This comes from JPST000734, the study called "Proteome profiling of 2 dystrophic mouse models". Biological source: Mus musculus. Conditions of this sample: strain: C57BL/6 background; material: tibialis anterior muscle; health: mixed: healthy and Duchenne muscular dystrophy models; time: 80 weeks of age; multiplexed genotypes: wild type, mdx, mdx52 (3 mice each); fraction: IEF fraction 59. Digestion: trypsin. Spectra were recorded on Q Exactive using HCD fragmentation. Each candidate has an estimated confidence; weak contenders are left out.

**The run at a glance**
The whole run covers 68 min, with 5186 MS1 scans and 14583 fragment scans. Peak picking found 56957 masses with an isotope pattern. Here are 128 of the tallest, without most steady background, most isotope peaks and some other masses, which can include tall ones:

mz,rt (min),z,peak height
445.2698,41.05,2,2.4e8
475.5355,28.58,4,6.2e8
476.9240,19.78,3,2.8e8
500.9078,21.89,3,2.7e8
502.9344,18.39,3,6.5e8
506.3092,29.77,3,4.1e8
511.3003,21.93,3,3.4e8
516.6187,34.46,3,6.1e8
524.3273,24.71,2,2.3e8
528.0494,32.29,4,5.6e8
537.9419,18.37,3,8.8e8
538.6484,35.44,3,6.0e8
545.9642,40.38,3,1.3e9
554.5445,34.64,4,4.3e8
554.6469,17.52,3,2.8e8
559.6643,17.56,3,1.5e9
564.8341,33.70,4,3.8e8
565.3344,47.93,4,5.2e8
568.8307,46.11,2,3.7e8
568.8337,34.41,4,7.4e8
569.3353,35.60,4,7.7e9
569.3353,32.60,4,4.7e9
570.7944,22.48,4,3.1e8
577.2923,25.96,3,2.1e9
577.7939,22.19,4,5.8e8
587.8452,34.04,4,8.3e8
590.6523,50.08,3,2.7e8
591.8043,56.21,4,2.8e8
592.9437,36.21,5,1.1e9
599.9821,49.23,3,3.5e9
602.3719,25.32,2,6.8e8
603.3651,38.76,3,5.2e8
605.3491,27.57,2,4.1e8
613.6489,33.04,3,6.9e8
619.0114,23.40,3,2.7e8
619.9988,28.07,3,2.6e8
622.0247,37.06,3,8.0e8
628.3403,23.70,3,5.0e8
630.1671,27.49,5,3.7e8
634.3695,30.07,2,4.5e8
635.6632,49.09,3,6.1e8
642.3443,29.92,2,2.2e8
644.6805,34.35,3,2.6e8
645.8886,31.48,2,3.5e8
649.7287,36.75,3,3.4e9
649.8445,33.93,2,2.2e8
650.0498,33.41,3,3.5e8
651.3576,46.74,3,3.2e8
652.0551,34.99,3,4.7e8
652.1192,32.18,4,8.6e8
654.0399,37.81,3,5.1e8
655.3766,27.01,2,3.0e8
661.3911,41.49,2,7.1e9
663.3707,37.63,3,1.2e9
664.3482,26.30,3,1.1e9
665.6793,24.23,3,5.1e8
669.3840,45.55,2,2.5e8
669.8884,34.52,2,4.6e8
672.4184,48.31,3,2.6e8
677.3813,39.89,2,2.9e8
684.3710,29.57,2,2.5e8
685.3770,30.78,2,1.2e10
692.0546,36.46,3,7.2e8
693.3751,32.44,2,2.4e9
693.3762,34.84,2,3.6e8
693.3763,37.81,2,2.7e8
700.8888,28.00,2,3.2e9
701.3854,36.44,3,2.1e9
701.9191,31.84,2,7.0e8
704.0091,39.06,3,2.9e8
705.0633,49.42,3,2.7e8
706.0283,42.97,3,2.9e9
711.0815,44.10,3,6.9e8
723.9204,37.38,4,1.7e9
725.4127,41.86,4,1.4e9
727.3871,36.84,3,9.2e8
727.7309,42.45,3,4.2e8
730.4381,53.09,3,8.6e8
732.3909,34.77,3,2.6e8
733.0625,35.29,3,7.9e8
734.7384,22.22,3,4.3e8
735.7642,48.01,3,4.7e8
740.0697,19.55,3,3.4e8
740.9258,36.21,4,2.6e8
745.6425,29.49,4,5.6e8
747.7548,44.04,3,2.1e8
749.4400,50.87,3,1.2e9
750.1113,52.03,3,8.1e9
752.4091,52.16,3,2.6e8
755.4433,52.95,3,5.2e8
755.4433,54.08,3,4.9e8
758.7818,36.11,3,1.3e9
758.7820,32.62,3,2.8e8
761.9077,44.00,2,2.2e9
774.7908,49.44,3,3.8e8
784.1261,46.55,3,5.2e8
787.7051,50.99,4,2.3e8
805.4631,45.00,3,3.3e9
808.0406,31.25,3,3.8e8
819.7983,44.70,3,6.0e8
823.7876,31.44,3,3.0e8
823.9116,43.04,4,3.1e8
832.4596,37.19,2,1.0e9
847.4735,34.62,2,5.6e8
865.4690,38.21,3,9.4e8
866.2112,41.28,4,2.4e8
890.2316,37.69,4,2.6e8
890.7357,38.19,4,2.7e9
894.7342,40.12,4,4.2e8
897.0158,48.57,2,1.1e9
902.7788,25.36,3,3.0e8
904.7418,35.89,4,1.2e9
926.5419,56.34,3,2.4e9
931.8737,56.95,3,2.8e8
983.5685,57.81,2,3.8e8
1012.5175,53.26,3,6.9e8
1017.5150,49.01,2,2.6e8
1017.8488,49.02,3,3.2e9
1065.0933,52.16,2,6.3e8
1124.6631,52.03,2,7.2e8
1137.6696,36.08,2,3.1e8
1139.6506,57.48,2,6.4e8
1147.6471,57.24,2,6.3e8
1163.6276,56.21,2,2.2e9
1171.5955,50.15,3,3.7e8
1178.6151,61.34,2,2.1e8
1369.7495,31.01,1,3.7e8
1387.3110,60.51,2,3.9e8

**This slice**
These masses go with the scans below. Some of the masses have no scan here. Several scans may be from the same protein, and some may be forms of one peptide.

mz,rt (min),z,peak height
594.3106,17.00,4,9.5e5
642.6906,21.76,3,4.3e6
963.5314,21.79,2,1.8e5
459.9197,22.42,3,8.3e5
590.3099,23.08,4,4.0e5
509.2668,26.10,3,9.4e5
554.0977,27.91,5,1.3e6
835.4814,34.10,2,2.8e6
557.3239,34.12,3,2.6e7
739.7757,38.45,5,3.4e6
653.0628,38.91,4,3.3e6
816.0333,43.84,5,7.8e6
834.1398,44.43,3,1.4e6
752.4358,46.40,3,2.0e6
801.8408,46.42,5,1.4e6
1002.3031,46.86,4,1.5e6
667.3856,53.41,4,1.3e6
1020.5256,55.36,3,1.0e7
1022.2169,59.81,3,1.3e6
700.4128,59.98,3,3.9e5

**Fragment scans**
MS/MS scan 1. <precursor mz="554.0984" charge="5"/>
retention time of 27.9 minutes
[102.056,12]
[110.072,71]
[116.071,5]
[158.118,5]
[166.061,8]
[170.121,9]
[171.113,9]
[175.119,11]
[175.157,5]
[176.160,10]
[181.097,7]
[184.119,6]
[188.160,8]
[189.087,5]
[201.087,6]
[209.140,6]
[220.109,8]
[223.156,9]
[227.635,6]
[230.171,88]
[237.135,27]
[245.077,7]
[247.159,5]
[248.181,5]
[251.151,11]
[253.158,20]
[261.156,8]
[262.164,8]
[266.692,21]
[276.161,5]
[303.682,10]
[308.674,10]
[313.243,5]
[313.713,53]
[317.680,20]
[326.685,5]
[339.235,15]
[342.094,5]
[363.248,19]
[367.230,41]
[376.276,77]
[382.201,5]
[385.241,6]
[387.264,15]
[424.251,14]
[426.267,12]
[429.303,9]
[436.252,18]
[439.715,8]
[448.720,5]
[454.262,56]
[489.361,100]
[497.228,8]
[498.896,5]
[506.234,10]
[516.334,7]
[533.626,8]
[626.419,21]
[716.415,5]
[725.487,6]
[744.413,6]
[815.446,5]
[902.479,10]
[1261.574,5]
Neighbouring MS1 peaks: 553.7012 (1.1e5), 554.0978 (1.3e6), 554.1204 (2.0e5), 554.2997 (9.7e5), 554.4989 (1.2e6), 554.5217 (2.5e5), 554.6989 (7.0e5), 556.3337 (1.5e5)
Peak annotations:
- Imm-E, 102.056
- Imm-H, 110.072
- b1 2+, 184.119
- int(AE), 201.087
- int(VH-CO), 209.140
- int(HL-CO), 223.156
- b2 2+, 227.635
- whole tag, 230.171
- int(VH), 237.135
- int(ED), 245.077
- int(HL), 251.151
- b3 2+, 276.161
- y3 2+, 313.713
- b4-H2O 2+, 317.680
- b4 2+, 326.685
- a1, 339.235
- y4 2+, 363.248
- b1, 367.230
- y1, 376.276
- b5-H2O 2+, 382.201
- a2, 426.267
- int(AK(tmt)), 429.303
- b2-H2O, 436.252
- b6-H2O 2+, 439.715
- b6 2+, 448.720
- b2, 454.262
- y2, 489.361
- b7-H2O 2+, 497.228
- b7 2+, 506.234
- int(SAK(tmt)), 516.334
- y3, 626.419
- y4, 725.487
Match: (tmt)-HSPTEDDESAK(tmt)AEADVHLK(tmt) (99%)
From: Microtubule-associated protein 1B (Map1b, P14873)

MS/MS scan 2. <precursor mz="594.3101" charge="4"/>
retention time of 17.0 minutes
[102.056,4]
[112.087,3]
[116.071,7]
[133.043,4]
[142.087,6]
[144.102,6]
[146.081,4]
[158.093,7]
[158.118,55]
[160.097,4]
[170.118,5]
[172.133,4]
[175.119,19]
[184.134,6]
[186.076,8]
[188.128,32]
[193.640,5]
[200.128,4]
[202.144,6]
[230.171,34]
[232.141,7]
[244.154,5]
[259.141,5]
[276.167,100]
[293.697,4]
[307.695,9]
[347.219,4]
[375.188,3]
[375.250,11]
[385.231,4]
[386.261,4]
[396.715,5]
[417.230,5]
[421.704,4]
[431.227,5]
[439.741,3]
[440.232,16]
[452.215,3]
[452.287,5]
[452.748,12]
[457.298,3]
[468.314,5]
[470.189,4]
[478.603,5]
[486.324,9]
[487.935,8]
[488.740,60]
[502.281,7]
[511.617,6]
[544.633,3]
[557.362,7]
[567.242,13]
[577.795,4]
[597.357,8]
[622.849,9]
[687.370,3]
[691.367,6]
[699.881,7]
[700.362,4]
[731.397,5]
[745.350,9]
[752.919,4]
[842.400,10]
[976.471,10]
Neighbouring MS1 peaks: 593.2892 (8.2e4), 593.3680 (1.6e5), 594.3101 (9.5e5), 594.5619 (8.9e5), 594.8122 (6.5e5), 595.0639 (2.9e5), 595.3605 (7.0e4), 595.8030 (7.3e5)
Peak annotations:
- Imm-E, 102.056
- Imm-R-NH3, 112.087
- Imm-C(cam), 133.043
- y1-NH3, 158.093
- y1, 175.119
- b1 2+, 193.640
- whole tag, 230.171
- y2-NH3, 259.141
- y2, 276.167
- b3 2+, 307.695
- y8 2+, 421.704
- b5 2+, 431.227
- int(PPAGE), 452.215
- b2-NH3, 468.314
- int(PAGED), 470.189
- int(QK(tmt)), 486.324
- b8 3+, 487.935
- b6 2+, 488.740
- b9 3+, 511.617
- int(QK(tmt)A), 557.362
- int(PPAGED), 567.242
- b3-NH3, 597.357
- y11-NH3 2+, 691.367
- y11 2+, 699.881
- b15 3+, 700.362
- b8 2+, 731.397
- y7, 745.350
- y8, 842.400
- b6, 976.471
Match: (tmt)-RVEC(cam)SDQK(tmt)APPAGEDTR (99%)
From: Tripartite motif-containing protein 72 (Trim72, Q1XH17)

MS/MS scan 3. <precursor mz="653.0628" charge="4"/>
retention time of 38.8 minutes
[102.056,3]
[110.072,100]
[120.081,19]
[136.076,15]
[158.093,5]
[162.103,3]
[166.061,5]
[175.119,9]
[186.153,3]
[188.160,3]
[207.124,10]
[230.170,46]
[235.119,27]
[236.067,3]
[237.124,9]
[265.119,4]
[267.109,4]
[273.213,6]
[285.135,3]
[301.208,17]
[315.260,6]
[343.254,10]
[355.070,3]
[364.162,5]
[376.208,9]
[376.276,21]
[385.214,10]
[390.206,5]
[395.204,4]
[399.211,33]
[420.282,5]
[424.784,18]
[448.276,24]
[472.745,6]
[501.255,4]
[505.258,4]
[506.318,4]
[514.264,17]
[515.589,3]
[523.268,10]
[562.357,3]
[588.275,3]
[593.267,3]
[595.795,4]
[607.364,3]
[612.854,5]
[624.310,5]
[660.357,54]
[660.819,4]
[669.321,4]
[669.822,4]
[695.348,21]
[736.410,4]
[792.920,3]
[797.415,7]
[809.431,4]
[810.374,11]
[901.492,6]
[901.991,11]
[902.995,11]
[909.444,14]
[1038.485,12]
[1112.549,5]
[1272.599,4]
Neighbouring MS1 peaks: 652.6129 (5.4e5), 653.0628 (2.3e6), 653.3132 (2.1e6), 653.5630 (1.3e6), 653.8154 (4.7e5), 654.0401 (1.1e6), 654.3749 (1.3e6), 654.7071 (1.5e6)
Peak annotations:
- Imm-E, 102.056
- Imm-H, 110.072
- Imm-F, 120.081
- Imm-Y, 136.076
- y1-NH3, 158.093
- y1, 175.119
- int(PH-CO), 207.124
- whole tag, 230.170
- int(PH), 235.119
- int(TY-CO), 237.124
- int(TY), 265.119
- int(HE), 267.109
- a1, 273.213
- int(HF), 285.135
- b1, 301.208
- int(EPH), 364.162
- b5-H2O 2+, 390.206
- y3, 395.204
- b5 2+, 399.211
- a2, 420.282
- b2, 448.276
- b6 2+, 472.745
- b7-H2O 2+, 514.264
- y4, 523.268
- y10 2+, 588.275
- b8-H2O 2+, 595.795
- y5, 624.310
- b4, 660.357
- b9 2+, 669.321
- b9 2+ M+1, 669.822
- y6, 695.348
- b5, 797.415
- y7, 810.374
- y8, 909.444
- y9, 1038.485
- y11, 1272.599
Match: (tmt)-AFPDHFTYEPHEVDATQGYR (99%)
From: Glycogen [starch] synthase, muscle (Gys1, Q9Z1E4)

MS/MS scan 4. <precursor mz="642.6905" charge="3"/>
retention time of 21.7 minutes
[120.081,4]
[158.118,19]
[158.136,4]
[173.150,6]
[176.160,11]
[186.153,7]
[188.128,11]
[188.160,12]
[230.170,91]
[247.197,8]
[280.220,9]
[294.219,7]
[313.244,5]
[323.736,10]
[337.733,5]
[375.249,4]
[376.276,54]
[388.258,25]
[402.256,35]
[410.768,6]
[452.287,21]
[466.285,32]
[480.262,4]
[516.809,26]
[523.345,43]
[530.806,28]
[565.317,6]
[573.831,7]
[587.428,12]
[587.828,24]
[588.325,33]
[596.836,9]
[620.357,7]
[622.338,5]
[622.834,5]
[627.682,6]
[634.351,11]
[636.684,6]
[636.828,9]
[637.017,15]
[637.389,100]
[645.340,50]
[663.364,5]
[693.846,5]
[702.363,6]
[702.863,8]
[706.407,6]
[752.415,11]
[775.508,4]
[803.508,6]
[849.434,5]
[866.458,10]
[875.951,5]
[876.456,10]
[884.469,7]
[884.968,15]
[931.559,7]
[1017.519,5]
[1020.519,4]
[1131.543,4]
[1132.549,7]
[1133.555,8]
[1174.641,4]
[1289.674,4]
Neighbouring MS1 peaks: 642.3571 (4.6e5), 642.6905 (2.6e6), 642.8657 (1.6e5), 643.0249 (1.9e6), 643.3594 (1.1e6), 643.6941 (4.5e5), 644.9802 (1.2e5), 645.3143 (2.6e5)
Peak annotations:
- Imm-F, 120.081
- whole tag, 230.170
- b1 2+, 294.219
- b2 2+, 337.733
- y1, 376.276
- b3 2+, 402.256
- b4 2+, 466.285
- y2, 523.345
- b5 2+, 530.806
- b1, 587.428
- b6 2+, 587.828
- b6 2+ M+1, 588.325
- y3-NH3, 620.357
- prec-H2O 3+, 636.684
- b7-NH3 2+, 636.828
- prec-NH3 3+, 637.017
- y3, 637.389
- b7 2+, 645.340
- b8-NH3 2+, 693.846
- b8 2+, 702.363
- b8 2+ M+1, 702.863
- y4, 752.415
- a3, 775.508
- b3, 803.508
- y5-NH3, 849.434
- y5, 866.458
- b4, 931.559
- b6, 1174.641
- b7, 1289.674
Match: (tmt)-K(tmt)SEQENN(deam)NFK(tmt) (99%)
From: Microtubule-associated protein (Map4, A0A0G2JFH2)

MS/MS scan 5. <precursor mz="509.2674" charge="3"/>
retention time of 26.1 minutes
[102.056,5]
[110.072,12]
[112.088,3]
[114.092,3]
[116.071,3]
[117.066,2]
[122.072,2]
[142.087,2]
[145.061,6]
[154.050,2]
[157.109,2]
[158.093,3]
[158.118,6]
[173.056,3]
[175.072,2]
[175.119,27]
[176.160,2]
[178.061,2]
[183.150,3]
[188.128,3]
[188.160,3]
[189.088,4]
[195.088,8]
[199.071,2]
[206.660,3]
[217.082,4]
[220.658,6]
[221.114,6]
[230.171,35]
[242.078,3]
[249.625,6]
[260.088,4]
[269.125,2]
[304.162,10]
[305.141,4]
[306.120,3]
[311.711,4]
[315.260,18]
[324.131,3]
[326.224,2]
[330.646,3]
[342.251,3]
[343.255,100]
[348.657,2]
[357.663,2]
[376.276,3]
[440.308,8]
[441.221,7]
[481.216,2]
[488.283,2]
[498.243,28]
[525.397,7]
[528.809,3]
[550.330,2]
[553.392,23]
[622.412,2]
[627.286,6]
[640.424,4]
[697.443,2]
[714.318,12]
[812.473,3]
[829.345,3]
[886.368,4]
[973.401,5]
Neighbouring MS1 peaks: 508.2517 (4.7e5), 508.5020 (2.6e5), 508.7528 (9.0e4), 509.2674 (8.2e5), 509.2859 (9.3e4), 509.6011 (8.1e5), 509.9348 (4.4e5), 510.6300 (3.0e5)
Peak annotations:
- Imm-E, 102.056
- Imm-H, 110.072
- Imm-R-NH3, 112.088
- int(SG-CO), 117.066
- int(SG), 145.061
- y1-H2O, 157.109
- y1-NH3, 158.093
- int(GD), 173.056
- y1, 175.119
- int(SE-CO), 189.088
- int(GH), 195.088
- int(SE-H2O), 199.071
- int(SE), 217.082
- y3 2+, 221.114
- whole tag, 230.171
- int(SGD-H2O), 242.078
- y4 2+, 249.625
- int(SGD), 260.088
- y2, 304.162
- y5-H2O 2+, 305.141
- int(EGH-H2O), 306.120
- a1, 315.260
- int(EGH), 324.131
- b1, 343.255
- y6-H2O 2+, 348.657
- y6 2+, 357.663
- b2, 440.308
- y3, 441.221
- y4-NH3, 481.216
- y4, 498.243
- a3, 525.397
- b3, 553.392
- b4-H2O, 622.412
- y5, 627.286
- b4, 640.424
- b5, 697.443
- y6, 714.318
- b6, 812.473
- y7, 829.345
- y8, 886.368
- y9, 973.401
Match: (tmt)-LPLSGDSEGHER (99%)
From: Triple functional domain protein (Trio, Q0KL02)

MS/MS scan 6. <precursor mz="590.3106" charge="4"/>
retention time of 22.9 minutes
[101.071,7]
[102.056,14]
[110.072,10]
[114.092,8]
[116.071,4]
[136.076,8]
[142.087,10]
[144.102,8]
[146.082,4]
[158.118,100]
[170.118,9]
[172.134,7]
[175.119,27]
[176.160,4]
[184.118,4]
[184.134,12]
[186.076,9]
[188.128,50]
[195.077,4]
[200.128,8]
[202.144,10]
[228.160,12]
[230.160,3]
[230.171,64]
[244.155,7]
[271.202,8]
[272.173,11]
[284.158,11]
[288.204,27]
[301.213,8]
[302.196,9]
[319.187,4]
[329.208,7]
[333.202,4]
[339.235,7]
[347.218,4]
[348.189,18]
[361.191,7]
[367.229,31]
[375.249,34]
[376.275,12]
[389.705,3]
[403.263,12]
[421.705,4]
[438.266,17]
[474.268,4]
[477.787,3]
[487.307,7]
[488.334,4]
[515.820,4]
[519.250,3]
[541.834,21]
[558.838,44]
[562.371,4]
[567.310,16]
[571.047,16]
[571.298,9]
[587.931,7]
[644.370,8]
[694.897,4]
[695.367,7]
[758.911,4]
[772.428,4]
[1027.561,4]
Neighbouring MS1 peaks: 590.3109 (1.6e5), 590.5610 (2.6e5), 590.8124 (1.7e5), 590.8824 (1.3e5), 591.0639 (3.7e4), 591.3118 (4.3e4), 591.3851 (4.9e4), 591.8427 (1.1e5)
Peak annotations:
- Imm-Q, 101.071
- Imm-E, 102.056
- Imm-H, 110.072
- y1, 175.119
- b1 2+, 184.118
- whole tag, 230.171
- b3 2+, 284.158
- y2, 288.204
- a1, 339.235
- b4 2+, 348.189
- b1, 367.229
- b5 2+, 421.705
- b2, 438.266
- y4, 474.268
- b3, 567.310
- y6, 644.370
- b4, 695.367
- y11 2+, 758.911
- y7, 772.428
Match: (tmt)-HAEQM(ox)EEK(tmt)EQGLGELR (99%)
From: Golgin subfamily A member 4 (Golga4, Q91VW5)

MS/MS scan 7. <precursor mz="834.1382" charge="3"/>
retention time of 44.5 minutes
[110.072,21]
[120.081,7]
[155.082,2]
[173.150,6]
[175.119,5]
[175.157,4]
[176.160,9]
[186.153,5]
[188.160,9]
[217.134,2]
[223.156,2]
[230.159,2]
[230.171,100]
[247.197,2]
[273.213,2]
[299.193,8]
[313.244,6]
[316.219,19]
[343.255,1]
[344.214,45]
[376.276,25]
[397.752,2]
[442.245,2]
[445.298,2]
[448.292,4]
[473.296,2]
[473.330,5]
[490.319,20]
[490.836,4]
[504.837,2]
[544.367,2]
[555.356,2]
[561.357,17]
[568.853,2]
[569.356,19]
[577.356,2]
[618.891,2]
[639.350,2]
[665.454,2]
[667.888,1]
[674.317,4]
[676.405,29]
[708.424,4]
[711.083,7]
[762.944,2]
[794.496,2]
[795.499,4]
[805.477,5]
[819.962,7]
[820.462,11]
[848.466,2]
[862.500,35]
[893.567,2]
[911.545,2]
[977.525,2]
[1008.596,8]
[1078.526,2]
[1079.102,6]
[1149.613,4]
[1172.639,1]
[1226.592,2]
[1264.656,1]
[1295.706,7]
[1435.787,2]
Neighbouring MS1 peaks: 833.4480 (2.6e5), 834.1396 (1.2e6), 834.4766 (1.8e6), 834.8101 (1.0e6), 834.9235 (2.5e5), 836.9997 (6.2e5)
Peak annotations:
- Imm-F, 120.081
- int(GP), 155.082
- whole tag, 230.171
- a1, 316.219
- b1, 344.214
- y1, 376.276
- b4 2+, 448.292
- y2-NH3, 473.296
- y2, 490.319
- b5 2+, 504.837
- y3, 561.357
- b6 2+, 569.356
- b7 2+, 618.891
- int(PPK(tmt)L), 665.454
- b8-NH3 2+, 667.888
- b8 2+, 676.405
- y4, 708.424
- int(PPK(tmt)LE), 794.496
- y5, 805.477
- b11 2+, 819.962
- b11 2+ M+1, 820.462
- b12 2+, 848.466
- y6, 862.500
- int(PPK(tmt)LEV), 893.567
- int(PK(tmt)LEVD), 911.545
- y7, 977.525
- y16 2+, 1079.102
- y9, 1149.613
Match: (tmt)-NPPK(tmt)LEVDATDGPFANK(tmt) (99%)
From: Myomegalin (Pde4dip, Q80YT7)

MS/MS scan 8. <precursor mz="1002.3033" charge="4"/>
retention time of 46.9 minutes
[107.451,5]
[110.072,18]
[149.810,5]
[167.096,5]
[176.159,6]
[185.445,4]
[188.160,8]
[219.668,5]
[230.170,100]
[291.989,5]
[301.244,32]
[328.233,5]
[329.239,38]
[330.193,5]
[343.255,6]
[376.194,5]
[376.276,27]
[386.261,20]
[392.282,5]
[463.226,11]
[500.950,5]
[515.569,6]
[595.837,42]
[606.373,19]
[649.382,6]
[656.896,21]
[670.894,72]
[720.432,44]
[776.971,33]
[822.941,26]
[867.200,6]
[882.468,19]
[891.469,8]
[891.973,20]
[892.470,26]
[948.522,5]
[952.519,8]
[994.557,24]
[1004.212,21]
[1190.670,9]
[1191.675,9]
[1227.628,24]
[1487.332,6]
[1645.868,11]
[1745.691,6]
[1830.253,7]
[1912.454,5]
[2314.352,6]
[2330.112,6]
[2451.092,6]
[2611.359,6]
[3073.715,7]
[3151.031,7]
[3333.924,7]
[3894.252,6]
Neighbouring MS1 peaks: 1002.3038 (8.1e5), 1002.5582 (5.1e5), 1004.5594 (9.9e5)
Peak annotations:
- Imm-H, 110.072
- whole tag, 230.170
- a1, 301.244
- b1, 329.239
- y4, 376.194
- b3 2+, 392.282
- y5, 463.226
- y10 2+, 595.837
- b7 2+, 606.373
- b8 2+, 670.894
- b9 2+, 720.432
- b10 2+, 776.971
- y14 2+, 822.941
- y15-H2O 2+, 882.468
- y15 2+, 891.469
- y15 2+ M+1, 891.973
- y15 2+ M+2, 892.470
- y10, 1190.670
- y10 M+1, 1191.675
Match: (tmt)-VPK(tmt)PTTEEVLPSLTSADHPLEDGLK(tmt)AESGGSR isolated at M+1 (90%)
From: Microtubule-associated protein (Map4, A0A0G2JFH2)

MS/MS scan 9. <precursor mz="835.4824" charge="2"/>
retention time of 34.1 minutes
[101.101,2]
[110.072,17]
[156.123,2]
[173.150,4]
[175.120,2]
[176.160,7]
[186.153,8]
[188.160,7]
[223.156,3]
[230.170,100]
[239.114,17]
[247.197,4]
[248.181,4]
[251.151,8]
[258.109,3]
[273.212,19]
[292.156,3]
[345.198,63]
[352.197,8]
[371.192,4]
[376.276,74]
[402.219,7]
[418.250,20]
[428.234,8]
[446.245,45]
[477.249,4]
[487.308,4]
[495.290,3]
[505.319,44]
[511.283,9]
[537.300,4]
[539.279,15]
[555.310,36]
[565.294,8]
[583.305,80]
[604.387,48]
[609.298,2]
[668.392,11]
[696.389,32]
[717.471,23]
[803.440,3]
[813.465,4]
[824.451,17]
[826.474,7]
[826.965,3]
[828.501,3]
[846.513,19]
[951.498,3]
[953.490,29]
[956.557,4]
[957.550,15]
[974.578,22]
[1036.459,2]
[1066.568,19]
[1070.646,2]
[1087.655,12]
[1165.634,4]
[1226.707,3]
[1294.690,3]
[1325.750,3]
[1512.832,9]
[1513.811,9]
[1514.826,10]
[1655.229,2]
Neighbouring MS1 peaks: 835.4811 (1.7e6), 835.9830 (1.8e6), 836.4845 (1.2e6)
Peak annotations:
- Imm-H, 110.072
- int(HI-CO), 223.156
- whole tag, 230.170
- int(TH), 239.114
- int(HI), 251.151
- int(QE), 258.109
- b1, 345.198
- int(THI), 352.197
- int(IQE), 371.192
- y1, 376.276
- a2, 418.250
- b2-H2O, 428.234
- b2, 446.245
- b6 2+, 477.249
- y2-H2O, 487.308
- y2, 505.319
- a3, 555.310
- b3-H2O, 565.294
- b3, 583.305
- y3, 604.387
- a4, 668.392
- b4, 696.389
- y4, 717.471
- b5, 824.451
- prec-H2O 2+, 826.474
- prec-NH3 2+, 826.965
- y5-H2O, 828.501
- y5, 846.513
- b6, 953.490
- y6-H2O, 956.557
- y6-NH3, 957.550
- y6, 974.578
- b7, 1066.568
- y7, 1087.655
- b8, 1165.634
- b9, 1294.690
Match: (tmt)-DTHIQEIVEK(tmt) (99%)
From: Nicotinamide/nicotinic acid mononucleotide adenylyltransferase 3 (Nmnat3, Q99JR6)

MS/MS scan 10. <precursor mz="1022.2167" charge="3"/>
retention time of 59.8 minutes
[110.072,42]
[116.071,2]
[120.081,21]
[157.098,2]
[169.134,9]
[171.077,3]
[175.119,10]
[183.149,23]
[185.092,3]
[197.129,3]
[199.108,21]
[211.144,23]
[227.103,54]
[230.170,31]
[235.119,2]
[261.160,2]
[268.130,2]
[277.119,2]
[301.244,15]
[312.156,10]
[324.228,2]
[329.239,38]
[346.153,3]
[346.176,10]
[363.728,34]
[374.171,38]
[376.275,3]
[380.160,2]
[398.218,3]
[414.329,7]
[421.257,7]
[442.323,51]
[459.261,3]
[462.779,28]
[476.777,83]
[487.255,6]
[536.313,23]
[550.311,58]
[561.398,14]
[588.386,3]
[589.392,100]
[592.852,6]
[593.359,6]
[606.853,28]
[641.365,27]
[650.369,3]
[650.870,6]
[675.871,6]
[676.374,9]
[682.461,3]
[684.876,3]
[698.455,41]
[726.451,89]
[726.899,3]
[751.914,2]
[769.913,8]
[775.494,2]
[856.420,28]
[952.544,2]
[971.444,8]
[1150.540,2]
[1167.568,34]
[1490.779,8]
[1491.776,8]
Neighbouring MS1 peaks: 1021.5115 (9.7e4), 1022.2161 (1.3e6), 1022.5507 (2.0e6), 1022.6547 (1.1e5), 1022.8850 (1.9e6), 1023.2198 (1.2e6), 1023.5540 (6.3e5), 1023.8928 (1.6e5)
Peak annotations:
- Imm-H, 110.072
- Imm-F, 120.081
- int(SP-CO), 157.098
- int(PV-CO), 169.134
- y1, 175.119
- int(PL-CO), 183.149
- int(SP), 185.092
- int(PV), 197.129
- int(PE-CO), 199.108
- int(PL), 211.144
- int(PE), 227.103
- whole tag, 230.170
- int(HP), 235.119
- int(IF), 261.160
- int(EF), 277.119
- a1, 301.244
- int(PVD), 312.156
- int(PLL), 324.228
- b1, 329.239
- b4 2+, 363.728
- int(PEF), 374.171
- int(IFH), 398.218
- a2, 414.329
- y3, 421.257
- b2, 442.323
- b6 2+, 476.777
- int(PEFL), 487.255
- b7 2+, 550.311
- a3, 561.398
- b3, 589.392
- b8 2+, 606.853
- b9-H2O 2+, 641.365
- b9 2+, 650.369
- b10-H2O 2+, 684.876
- a4, 698.455
- b4, 726.451
- y6, 856.420
- b6, 952.544
- y7, 971.444
- y9-NH3, 1150.540
- y9, 1167.568
- y12, 1490.779
- y12 M+1, 1491.776
Match: (tmt)-VIFHPEFLSSTSPLLPVDYE(me)EFVR (45%) / (tmt)-VIFHPEFLSSTSPLLPVDYEE(me)FVR (45%)
From: Glycogen [starch] synthase, muscle (Gys1, Q9Z1E4)

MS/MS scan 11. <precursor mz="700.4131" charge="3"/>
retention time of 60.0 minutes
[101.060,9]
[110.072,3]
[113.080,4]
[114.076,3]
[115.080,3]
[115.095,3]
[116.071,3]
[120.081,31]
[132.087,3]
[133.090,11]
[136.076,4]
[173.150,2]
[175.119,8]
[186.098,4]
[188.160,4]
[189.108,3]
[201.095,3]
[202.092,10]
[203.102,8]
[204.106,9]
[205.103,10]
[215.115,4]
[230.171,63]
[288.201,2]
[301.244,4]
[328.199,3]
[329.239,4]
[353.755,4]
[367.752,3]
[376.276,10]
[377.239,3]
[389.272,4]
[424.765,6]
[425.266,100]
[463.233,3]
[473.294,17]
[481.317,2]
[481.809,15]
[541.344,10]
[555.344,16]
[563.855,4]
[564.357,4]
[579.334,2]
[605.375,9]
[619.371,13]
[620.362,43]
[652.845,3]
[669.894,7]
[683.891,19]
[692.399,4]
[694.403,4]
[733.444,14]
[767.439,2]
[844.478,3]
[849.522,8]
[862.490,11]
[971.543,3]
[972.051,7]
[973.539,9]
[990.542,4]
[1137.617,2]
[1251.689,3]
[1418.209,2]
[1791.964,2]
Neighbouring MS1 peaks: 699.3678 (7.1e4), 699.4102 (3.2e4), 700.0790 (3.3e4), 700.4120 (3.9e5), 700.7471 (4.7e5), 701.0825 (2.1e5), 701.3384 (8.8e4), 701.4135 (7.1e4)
Peak annotations:
- Imm-F, 120.081
- whole tag, 230.171
- b2 2+, 367.752
- y1, 376.276
- b1, 377.239
- b3 2+, 425.266
- y2, 473.294
- b4 2+, 481.809
- b5 2+, 555.344
- b6 2+, 619.371
- y3, 620.362
- b7 2+, 683.891
- prec-H2O 3+, 694.403
- y4, 733.444
- y5-H2O, 844.478
- b3, 849.522
- y5, 862.490
- y6, 990.542
- y7, 1137.617
Match: (tmt)-FK(tmt)DIFQEIFD(-h2o)K(tmt) (90%)
From: Isocitrate dehydrogenase [NADP], mitochondrial (Idh2, P54071)

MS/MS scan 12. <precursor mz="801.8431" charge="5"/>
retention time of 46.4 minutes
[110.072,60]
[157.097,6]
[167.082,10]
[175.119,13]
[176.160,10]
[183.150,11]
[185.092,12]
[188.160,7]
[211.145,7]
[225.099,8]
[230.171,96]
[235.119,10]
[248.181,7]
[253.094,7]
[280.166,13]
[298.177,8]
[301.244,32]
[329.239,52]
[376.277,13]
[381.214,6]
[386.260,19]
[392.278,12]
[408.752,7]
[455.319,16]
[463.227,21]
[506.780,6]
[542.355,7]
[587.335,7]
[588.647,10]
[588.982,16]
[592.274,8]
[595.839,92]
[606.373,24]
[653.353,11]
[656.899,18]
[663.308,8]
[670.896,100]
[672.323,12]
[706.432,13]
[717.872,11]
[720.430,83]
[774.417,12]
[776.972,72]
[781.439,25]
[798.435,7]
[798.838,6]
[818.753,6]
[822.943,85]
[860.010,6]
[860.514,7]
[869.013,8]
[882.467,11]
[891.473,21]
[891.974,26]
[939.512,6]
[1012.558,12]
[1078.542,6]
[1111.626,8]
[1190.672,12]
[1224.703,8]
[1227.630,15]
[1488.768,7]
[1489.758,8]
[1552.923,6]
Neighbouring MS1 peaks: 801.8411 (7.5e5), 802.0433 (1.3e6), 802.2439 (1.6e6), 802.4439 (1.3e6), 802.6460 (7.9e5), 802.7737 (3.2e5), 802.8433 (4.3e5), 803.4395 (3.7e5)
Peak annotations:
- Imm-H, 110.072
- int(PS-CO), 157.097
- int(PS-H2O), 167.082
- y1, 175.119
- int(LP-CO), 183.150
- int(PS), 185.092
- int(LP), 211.145
- int(DH-CO), 225.099
- whole tag, 230.171
- int(HP), 235.119
- int(DH), 253.094
- int(LPS-H2O), 280.166
- int(LPS), 298.177
- a1, 301.244
- b1, 329.239
- b3 2+, 392.278
- int(PK(tmt)), 455.319
- y5, 463.227
- y6, 592.274
- y10 2+, 595.839
- b7 2+, 606.373
- y11 2+, 653.353
- y7, 663.308
- b8 2+, 670.896
- y12 2+, 717.872
- b9 2+, 720.430
- y13 2+, 774.417
- b10 2+, 776.972
- prec-NH3 5+, 798.435
- y14 2+, 822.943
- b12-H2O 2+, 860.010
- b12-H2O 2+ M+1, 860.514
- b12 2+, 869.013
- y15-H2O 2+, 882.467
- y15 2+, 891.473
- y15 2+ M+1, 891.974
- y19 2+, 1078.542
- y10, 1190.672
Match: (tmt)-VPK(tmt)PTTEEVLPSLTSADHPLEDGLK(tmt)AESGGSR (99%)
From: Microtubule-associated protein (Map4, A0A0G2JFH2)

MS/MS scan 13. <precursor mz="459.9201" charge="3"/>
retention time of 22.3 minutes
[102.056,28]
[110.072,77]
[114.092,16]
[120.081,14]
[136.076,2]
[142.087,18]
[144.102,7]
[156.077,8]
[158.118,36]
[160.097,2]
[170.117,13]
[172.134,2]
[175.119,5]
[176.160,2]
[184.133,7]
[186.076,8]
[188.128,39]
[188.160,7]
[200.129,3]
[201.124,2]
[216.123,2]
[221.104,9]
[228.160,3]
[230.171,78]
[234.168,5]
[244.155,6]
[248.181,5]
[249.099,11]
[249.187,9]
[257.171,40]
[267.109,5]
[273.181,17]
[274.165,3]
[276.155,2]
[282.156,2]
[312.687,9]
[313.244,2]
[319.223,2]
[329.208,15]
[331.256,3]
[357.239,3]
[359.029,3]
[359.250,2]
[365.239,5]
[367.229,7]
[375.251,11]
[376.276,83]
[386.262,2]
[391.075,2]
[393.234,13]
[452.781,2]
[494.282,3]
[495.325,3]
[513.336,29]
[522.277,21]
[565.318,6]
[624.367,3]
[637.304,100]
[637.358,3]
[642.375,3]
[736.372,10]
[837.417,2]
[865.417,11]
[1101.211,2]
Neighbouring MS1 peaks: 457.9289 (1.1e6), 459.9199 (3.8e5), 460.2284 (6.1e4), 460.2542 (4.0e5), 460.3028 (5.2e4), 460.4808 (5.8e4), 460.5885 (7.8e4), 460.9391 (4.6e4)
Peak annotations:
- Imm-E, 102.056
- Imm-H, 110.072
- Imm-Y, 136.076
- whole tag, 230.171
- int(EH-H2O), 249.099
- y2 2+, 257.171
- int(EH), 267.109
- y3-H2O 2+, 312.687
- y1-NH3, 359.250
- a1, 365.239
- y1, 376.276
- b1, 393.234
- a2, 494.282
- y2-H2O, 495.325
- y2, 513.336
- b2, 522.277
- y3-H2O, 624.367
- b3, 637.304
- y3, 642.375
- b4, 736.372
- a5, 837.417
- b5, 865.417
Match: (tmt)-YEDVEHK(tmt) (99%)
From: Mitogen-activated protein kinase kinase kinase 3 (Map3k3, Q61084)

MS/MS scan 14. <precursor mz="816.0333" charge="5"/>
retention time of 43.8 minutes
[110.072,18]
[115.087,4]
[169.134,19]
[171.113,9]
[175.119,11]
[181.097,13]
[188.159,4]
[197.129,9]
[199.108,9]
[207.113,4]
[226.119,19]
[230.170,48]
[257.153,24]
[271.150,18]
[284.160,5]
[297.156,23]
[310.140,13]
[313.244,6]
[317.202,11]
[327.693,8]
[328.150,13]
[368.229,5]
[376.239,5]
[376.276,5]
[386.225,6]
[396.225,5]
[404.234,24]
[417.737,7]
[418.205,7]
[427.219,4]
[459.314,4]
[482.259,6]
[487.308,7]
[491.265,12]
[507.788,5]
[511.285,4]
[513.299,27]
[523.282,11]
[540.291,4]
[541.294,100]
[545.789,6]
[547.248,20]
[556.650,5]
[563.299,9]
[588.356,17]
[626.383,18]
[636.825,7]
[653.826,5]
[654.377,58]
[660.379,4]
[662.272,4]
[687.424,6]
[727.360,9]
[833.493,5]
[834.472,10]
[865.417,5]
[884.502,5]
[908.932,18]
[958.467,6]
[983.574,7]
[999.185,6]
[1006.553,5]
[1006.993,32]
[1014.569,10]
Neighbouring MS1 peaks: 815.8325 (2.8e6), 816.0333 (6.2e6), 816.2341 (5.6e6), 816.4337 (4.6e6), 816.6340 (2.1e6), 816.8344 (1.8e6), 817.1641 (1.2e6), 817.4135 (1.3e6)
Peak annotations:
- Imm-H, 110.072
- int(VP-CO), 169.134
- int(AV), 171.113
- y1, 175.119
- int(PT-H2O), 181.097
- int(VP), 197.129
- int(PT), 199.108
- int(PQ), 226.119
- whole tag, 230.170
- b3 2+, 271.150
- int(PVS), 284.160
- int(PQA), 297.156
- int(PTE-H2O), 310.140
- b1, 317.202
- b4 2+, 327.693
- int(PTE), 328.150
- a2, 376.239
- b2-H2O, 386.225
- int(PQAV), 396.225
- b2, 404.234
- b6-H2O 2+, 417.737
- y3, 418.205
- int(PTEV), 427.219
- int(EK(tmt)-CO), 459.314
- b7-H2O 2+, 482.259
- int(EK(tmt)), 487.308
- b7 2+, 491.265
- a3, 513.299
- b3-H2O, 523.282
- b3, 541.294
- y7 2+, 545.789
- y4, 547.248
- b11 3+, 556.650
- int(TEK(tmt)), 588.356
- a4, 626.383
- y9 2+, 653.826
- b4, 654.377
- y5, 662.272
- int(VTEK(tmt)), 687.424
- y10 2+, 727.360
- b11 2+, 834.472
- y12 2+, 865.417
- y13 2+, 908.932
- y14 2+, 958.467
- y22 3+, 999.185
- y15 2+, 1006.993
Match: (tmt)-SSHLPTEVTEK(tmt)PQAVPVSFEFSEAK(tmt)DENER isolated at M+1 (98%)
From: Microtubule-associated protein 1B (Map1b, P14873)

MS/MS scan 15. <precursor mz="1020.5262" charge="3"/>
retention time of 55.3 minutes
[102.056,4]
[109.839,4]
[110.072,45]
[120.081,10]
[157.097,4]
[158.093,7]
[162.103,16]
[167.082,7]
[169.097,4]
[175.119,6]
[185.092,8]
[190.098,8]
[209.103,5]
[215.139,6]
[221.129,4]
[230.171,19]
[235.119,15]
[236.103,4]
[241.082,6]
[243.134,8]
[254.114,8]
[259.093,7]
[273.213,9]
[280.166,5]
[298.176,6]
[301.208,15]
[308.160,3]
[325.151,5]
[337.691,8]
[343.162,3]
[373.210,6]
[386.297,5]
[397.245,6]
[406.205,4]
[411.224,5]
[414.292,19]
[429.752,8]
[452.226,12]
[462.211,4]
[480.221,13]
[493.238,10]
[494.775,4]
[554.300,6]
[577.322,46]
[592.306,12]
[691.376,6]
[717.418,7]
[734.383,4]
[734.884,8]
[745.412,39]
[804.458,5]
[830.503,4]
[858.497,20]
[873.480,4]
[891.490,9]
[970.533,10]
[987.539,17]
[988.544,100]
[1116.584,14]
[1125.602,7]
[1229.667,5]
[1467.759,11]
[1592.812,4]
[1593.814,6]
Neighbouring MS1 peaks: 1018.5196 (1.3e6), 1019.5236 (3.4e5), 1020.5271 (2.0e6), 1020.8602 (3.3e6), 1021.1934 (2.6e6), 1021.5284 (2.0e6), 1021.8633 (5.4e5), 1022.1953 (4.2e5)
Peak annotations:
- Imm-E, 102.056
- Imm-H, 110.072
- Imm-F, 120.081
- int(PS-CO), 157.097
- y1-NH3, 158.093
- int(PS-H2O), 167.082
- int(PA), 169.097
- y1, 175.119
- int(PS), 185.092
- int(AH), 209.103
- int(LT), 215.139
- whole tag, 230.171
- int(HP), 235.119
- int(EE-H2O), 241.082
- int(LE), 243.134
- int(EE), 259.093
- a1, 273.213
- int(PSL-H2O), 280.166
- int(PSL), 298.176
- b1, 301.208
- int(PSSA), 343.162
- int(VVSS), 373.210
- a2, 386.297
- int(PSLV), 397.245
- y4, 406.205
- int(PALE), 411.224
- b2, 414.292
- int(PSSAH), 480.221
- y5, 493.238
- y10 2+, 494.775
- y11-H2O 2+, 554.300
- b3, 577.322
- y6, 592.306
- y7, 691.376
- a5, 717.418
- y15 2+, 734.383
- b5, 745.412
- y8, 804.458
- a6, 830.503
- b6, 858.497
- y9-H2O, 873.480
- y9, 891.490
- y10-H2O, 970.533
- b7, 987.539
- y10, 988.544
- b8, 1116.584
- y11, 1125.602
- b9, 1229.667
- y15, 1467.759
- b12, 1592.812
- b12 M+1, 1593.814
Match: (tmt)-ALM(diox)PALEELTFDPSSAHPSLVVSSSGR (90%)
From: Tripartite motif-containing protein 72 (Trim72, Q1XH17)

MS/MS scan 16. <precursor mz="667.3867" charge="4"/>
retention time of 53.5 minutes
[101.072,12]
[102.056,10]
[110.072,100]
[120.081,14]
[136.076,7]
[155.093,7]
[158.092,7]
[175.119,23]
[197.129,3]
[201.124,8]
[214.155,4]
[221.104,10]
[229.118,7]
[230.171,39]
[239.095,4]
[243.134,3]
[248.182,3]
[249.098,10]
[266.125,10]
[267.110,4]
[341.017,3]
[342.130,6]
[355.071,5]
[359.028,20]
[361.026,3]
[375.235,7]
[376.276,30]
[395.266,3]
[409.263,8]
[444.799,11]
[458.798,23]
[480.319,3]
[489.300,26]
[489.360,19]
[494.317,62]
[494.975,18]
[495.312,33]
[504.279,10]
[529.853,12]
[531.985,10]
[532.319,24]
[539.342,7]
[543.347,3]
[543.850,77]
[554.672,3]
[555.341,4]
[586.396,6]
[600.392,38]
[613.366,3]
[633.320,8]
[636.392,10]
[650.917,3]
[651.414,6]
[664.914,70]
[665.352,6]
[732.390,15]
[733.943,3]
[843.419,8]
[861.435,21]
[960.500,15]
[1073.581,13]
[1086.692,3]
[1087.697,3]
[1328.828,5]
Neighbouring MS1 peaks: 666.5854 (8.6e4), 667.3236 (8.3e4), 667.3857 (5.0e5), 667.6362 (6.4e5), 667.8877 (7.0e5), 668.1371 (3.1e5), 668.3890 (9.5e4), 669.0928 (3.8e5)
Peak annotations:
- Imm-Q, 101.072
- Imm-E, 102.056
- Imm-H, 110.072
- y1-NH3, 158.092
- y1, 175.119
- int(TV), 201.124
- int(VE), 229.118
- whole tag, 230.171
- int(LE), 243.134
- int(EH-H2O), 249.098
- int(HQ), 266.125
- int(EH), 267.110
- y3, 375.235
- b3 2+, 409.263
- b4 2+, 458.798
- b9 3+, 489.300
- b5 2+, 494.317
- y4, 504.279
- b10 3+, 531.985
- b6 2+, 543.850
- b7 2+, 600.392
- y5, 633.320
- b8 2+, 664.914
- y6, 732.390
- y7-H2O, 843.419
- y7, 861.435
- y8, 960.500
- y9, 1073.581
- b6, 1086.692
- b6 M+1, 1087.697
- b8, 1328.828
Match: (tmt)-EK(tmt)TVAVLEHQLVEVEETVR (99%)
From: Tripartite motif-containing protein 72 (Trim72, Q1XH17)

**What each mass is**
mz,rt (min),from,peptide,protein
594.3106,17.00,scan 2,(tmt)-RVEC(cam)SDQK(tmt)APPAGEDTR,Trim72
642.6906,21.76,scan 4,(tmt)-K(tmt)SEQENN(deam)NFK(tmt),Map4
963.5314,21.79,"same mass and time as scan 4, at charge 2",(tmt)-K(tmt)SEQENN(deam)NFK(tmt),Map4
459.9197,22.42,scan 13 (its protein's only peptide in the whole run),(tmt)-YEDVEHK(tmt),Map3k3 (rests on one peptide)
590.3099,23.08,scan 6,(tmt)-HAEQM(ox)EEK(tmt)EQGLGELR,Golga4
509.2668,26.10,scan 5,(tmt)-LPLSGDSEGHER,Trio
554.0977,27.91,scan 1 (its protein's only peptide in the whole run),(tmt)-HSPTEDDESAK(tmt)AEADVHLK(tmt),Map1b (rests on one peptide)
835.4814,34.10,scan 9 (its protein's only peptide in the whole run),(tmt)-DTHIQEIVEK(tmt),Nmnat3 (rests on one peptide)
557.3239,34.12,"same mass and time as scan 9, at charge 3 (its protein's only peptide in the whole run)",(tmt)-DTHIQEIVEK(tmt),Nmnat3 (rests on one peptide)
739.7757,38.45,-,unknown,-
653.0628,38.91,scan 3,(tmt)-AFPDHFTYEPHEVDATQGYR,Gys1
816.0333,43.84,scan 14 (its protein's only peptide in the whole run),(tmt)-SSHLPTEVTEK(tmt)PQAVPVSFEFSEAK(tmt)DENER isolated at M+1,Map1b (rests on one peptide)
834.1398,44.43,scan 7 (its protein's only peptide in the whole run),(tmt)-NPPK(tmt)LEVDATDGPFANK(tmt),Pde4dip (rests on one peptide)
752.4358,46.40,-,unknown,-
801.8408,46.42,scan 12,(tmt)-VPK(tmt)PTTEEVLPSLTSADHPLEDGLK(tmt)AESGGSR,Map4
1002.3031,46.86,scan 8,(tmt)-VPK(tmt)PTTEEVLPSLTSADHPLEDGLK(tmt)AESGGSR isolated at M+1,Map4
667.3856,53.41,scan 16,(tmt)-EK(tmt)TVAVLEHQLVEVEETVR,Trim72
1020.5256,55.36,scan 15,(tmt)-ALM(diox)PALEELTFDPSSAHPSLVVSSSGR,Trim72
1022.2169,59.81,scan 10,(tmt)-VIFHPEFLSSTSPLLPVDYE(me)EFVR (site uncertain),Gys1
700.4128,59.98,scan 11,(tmt)-FK(tmt)DIFQEIFD(-h2o)K(tmt),Idh2

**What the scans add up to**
- Scans 1 and 14: 2 peptides of Microtubule-associated protein 1B (Map1b, P14873). These scans cover residues 966-984 and 1340-1369 of its 2464 residues.
- Scans 2, 15 and 16: 3 peptides of Tripartite motif-containing protein 72 (Trim72, Q1XH17). These scans cover residues 148-166 and 283-326 of its 477 residues.
- Scans 3 and 10: 2 peptides of Glycogen [starch] synthase, muscle (Gys1, Q9Z1E4). These scans cover residues 475-498 and 616-635 of its 738 residues.
- Scans 4, 8 and 12: 2 peptides of Microtubule-associated protein (Map4, A0A0G2JFH2). These scans cover residues 301-332 and 782-791 of its 1441 residues.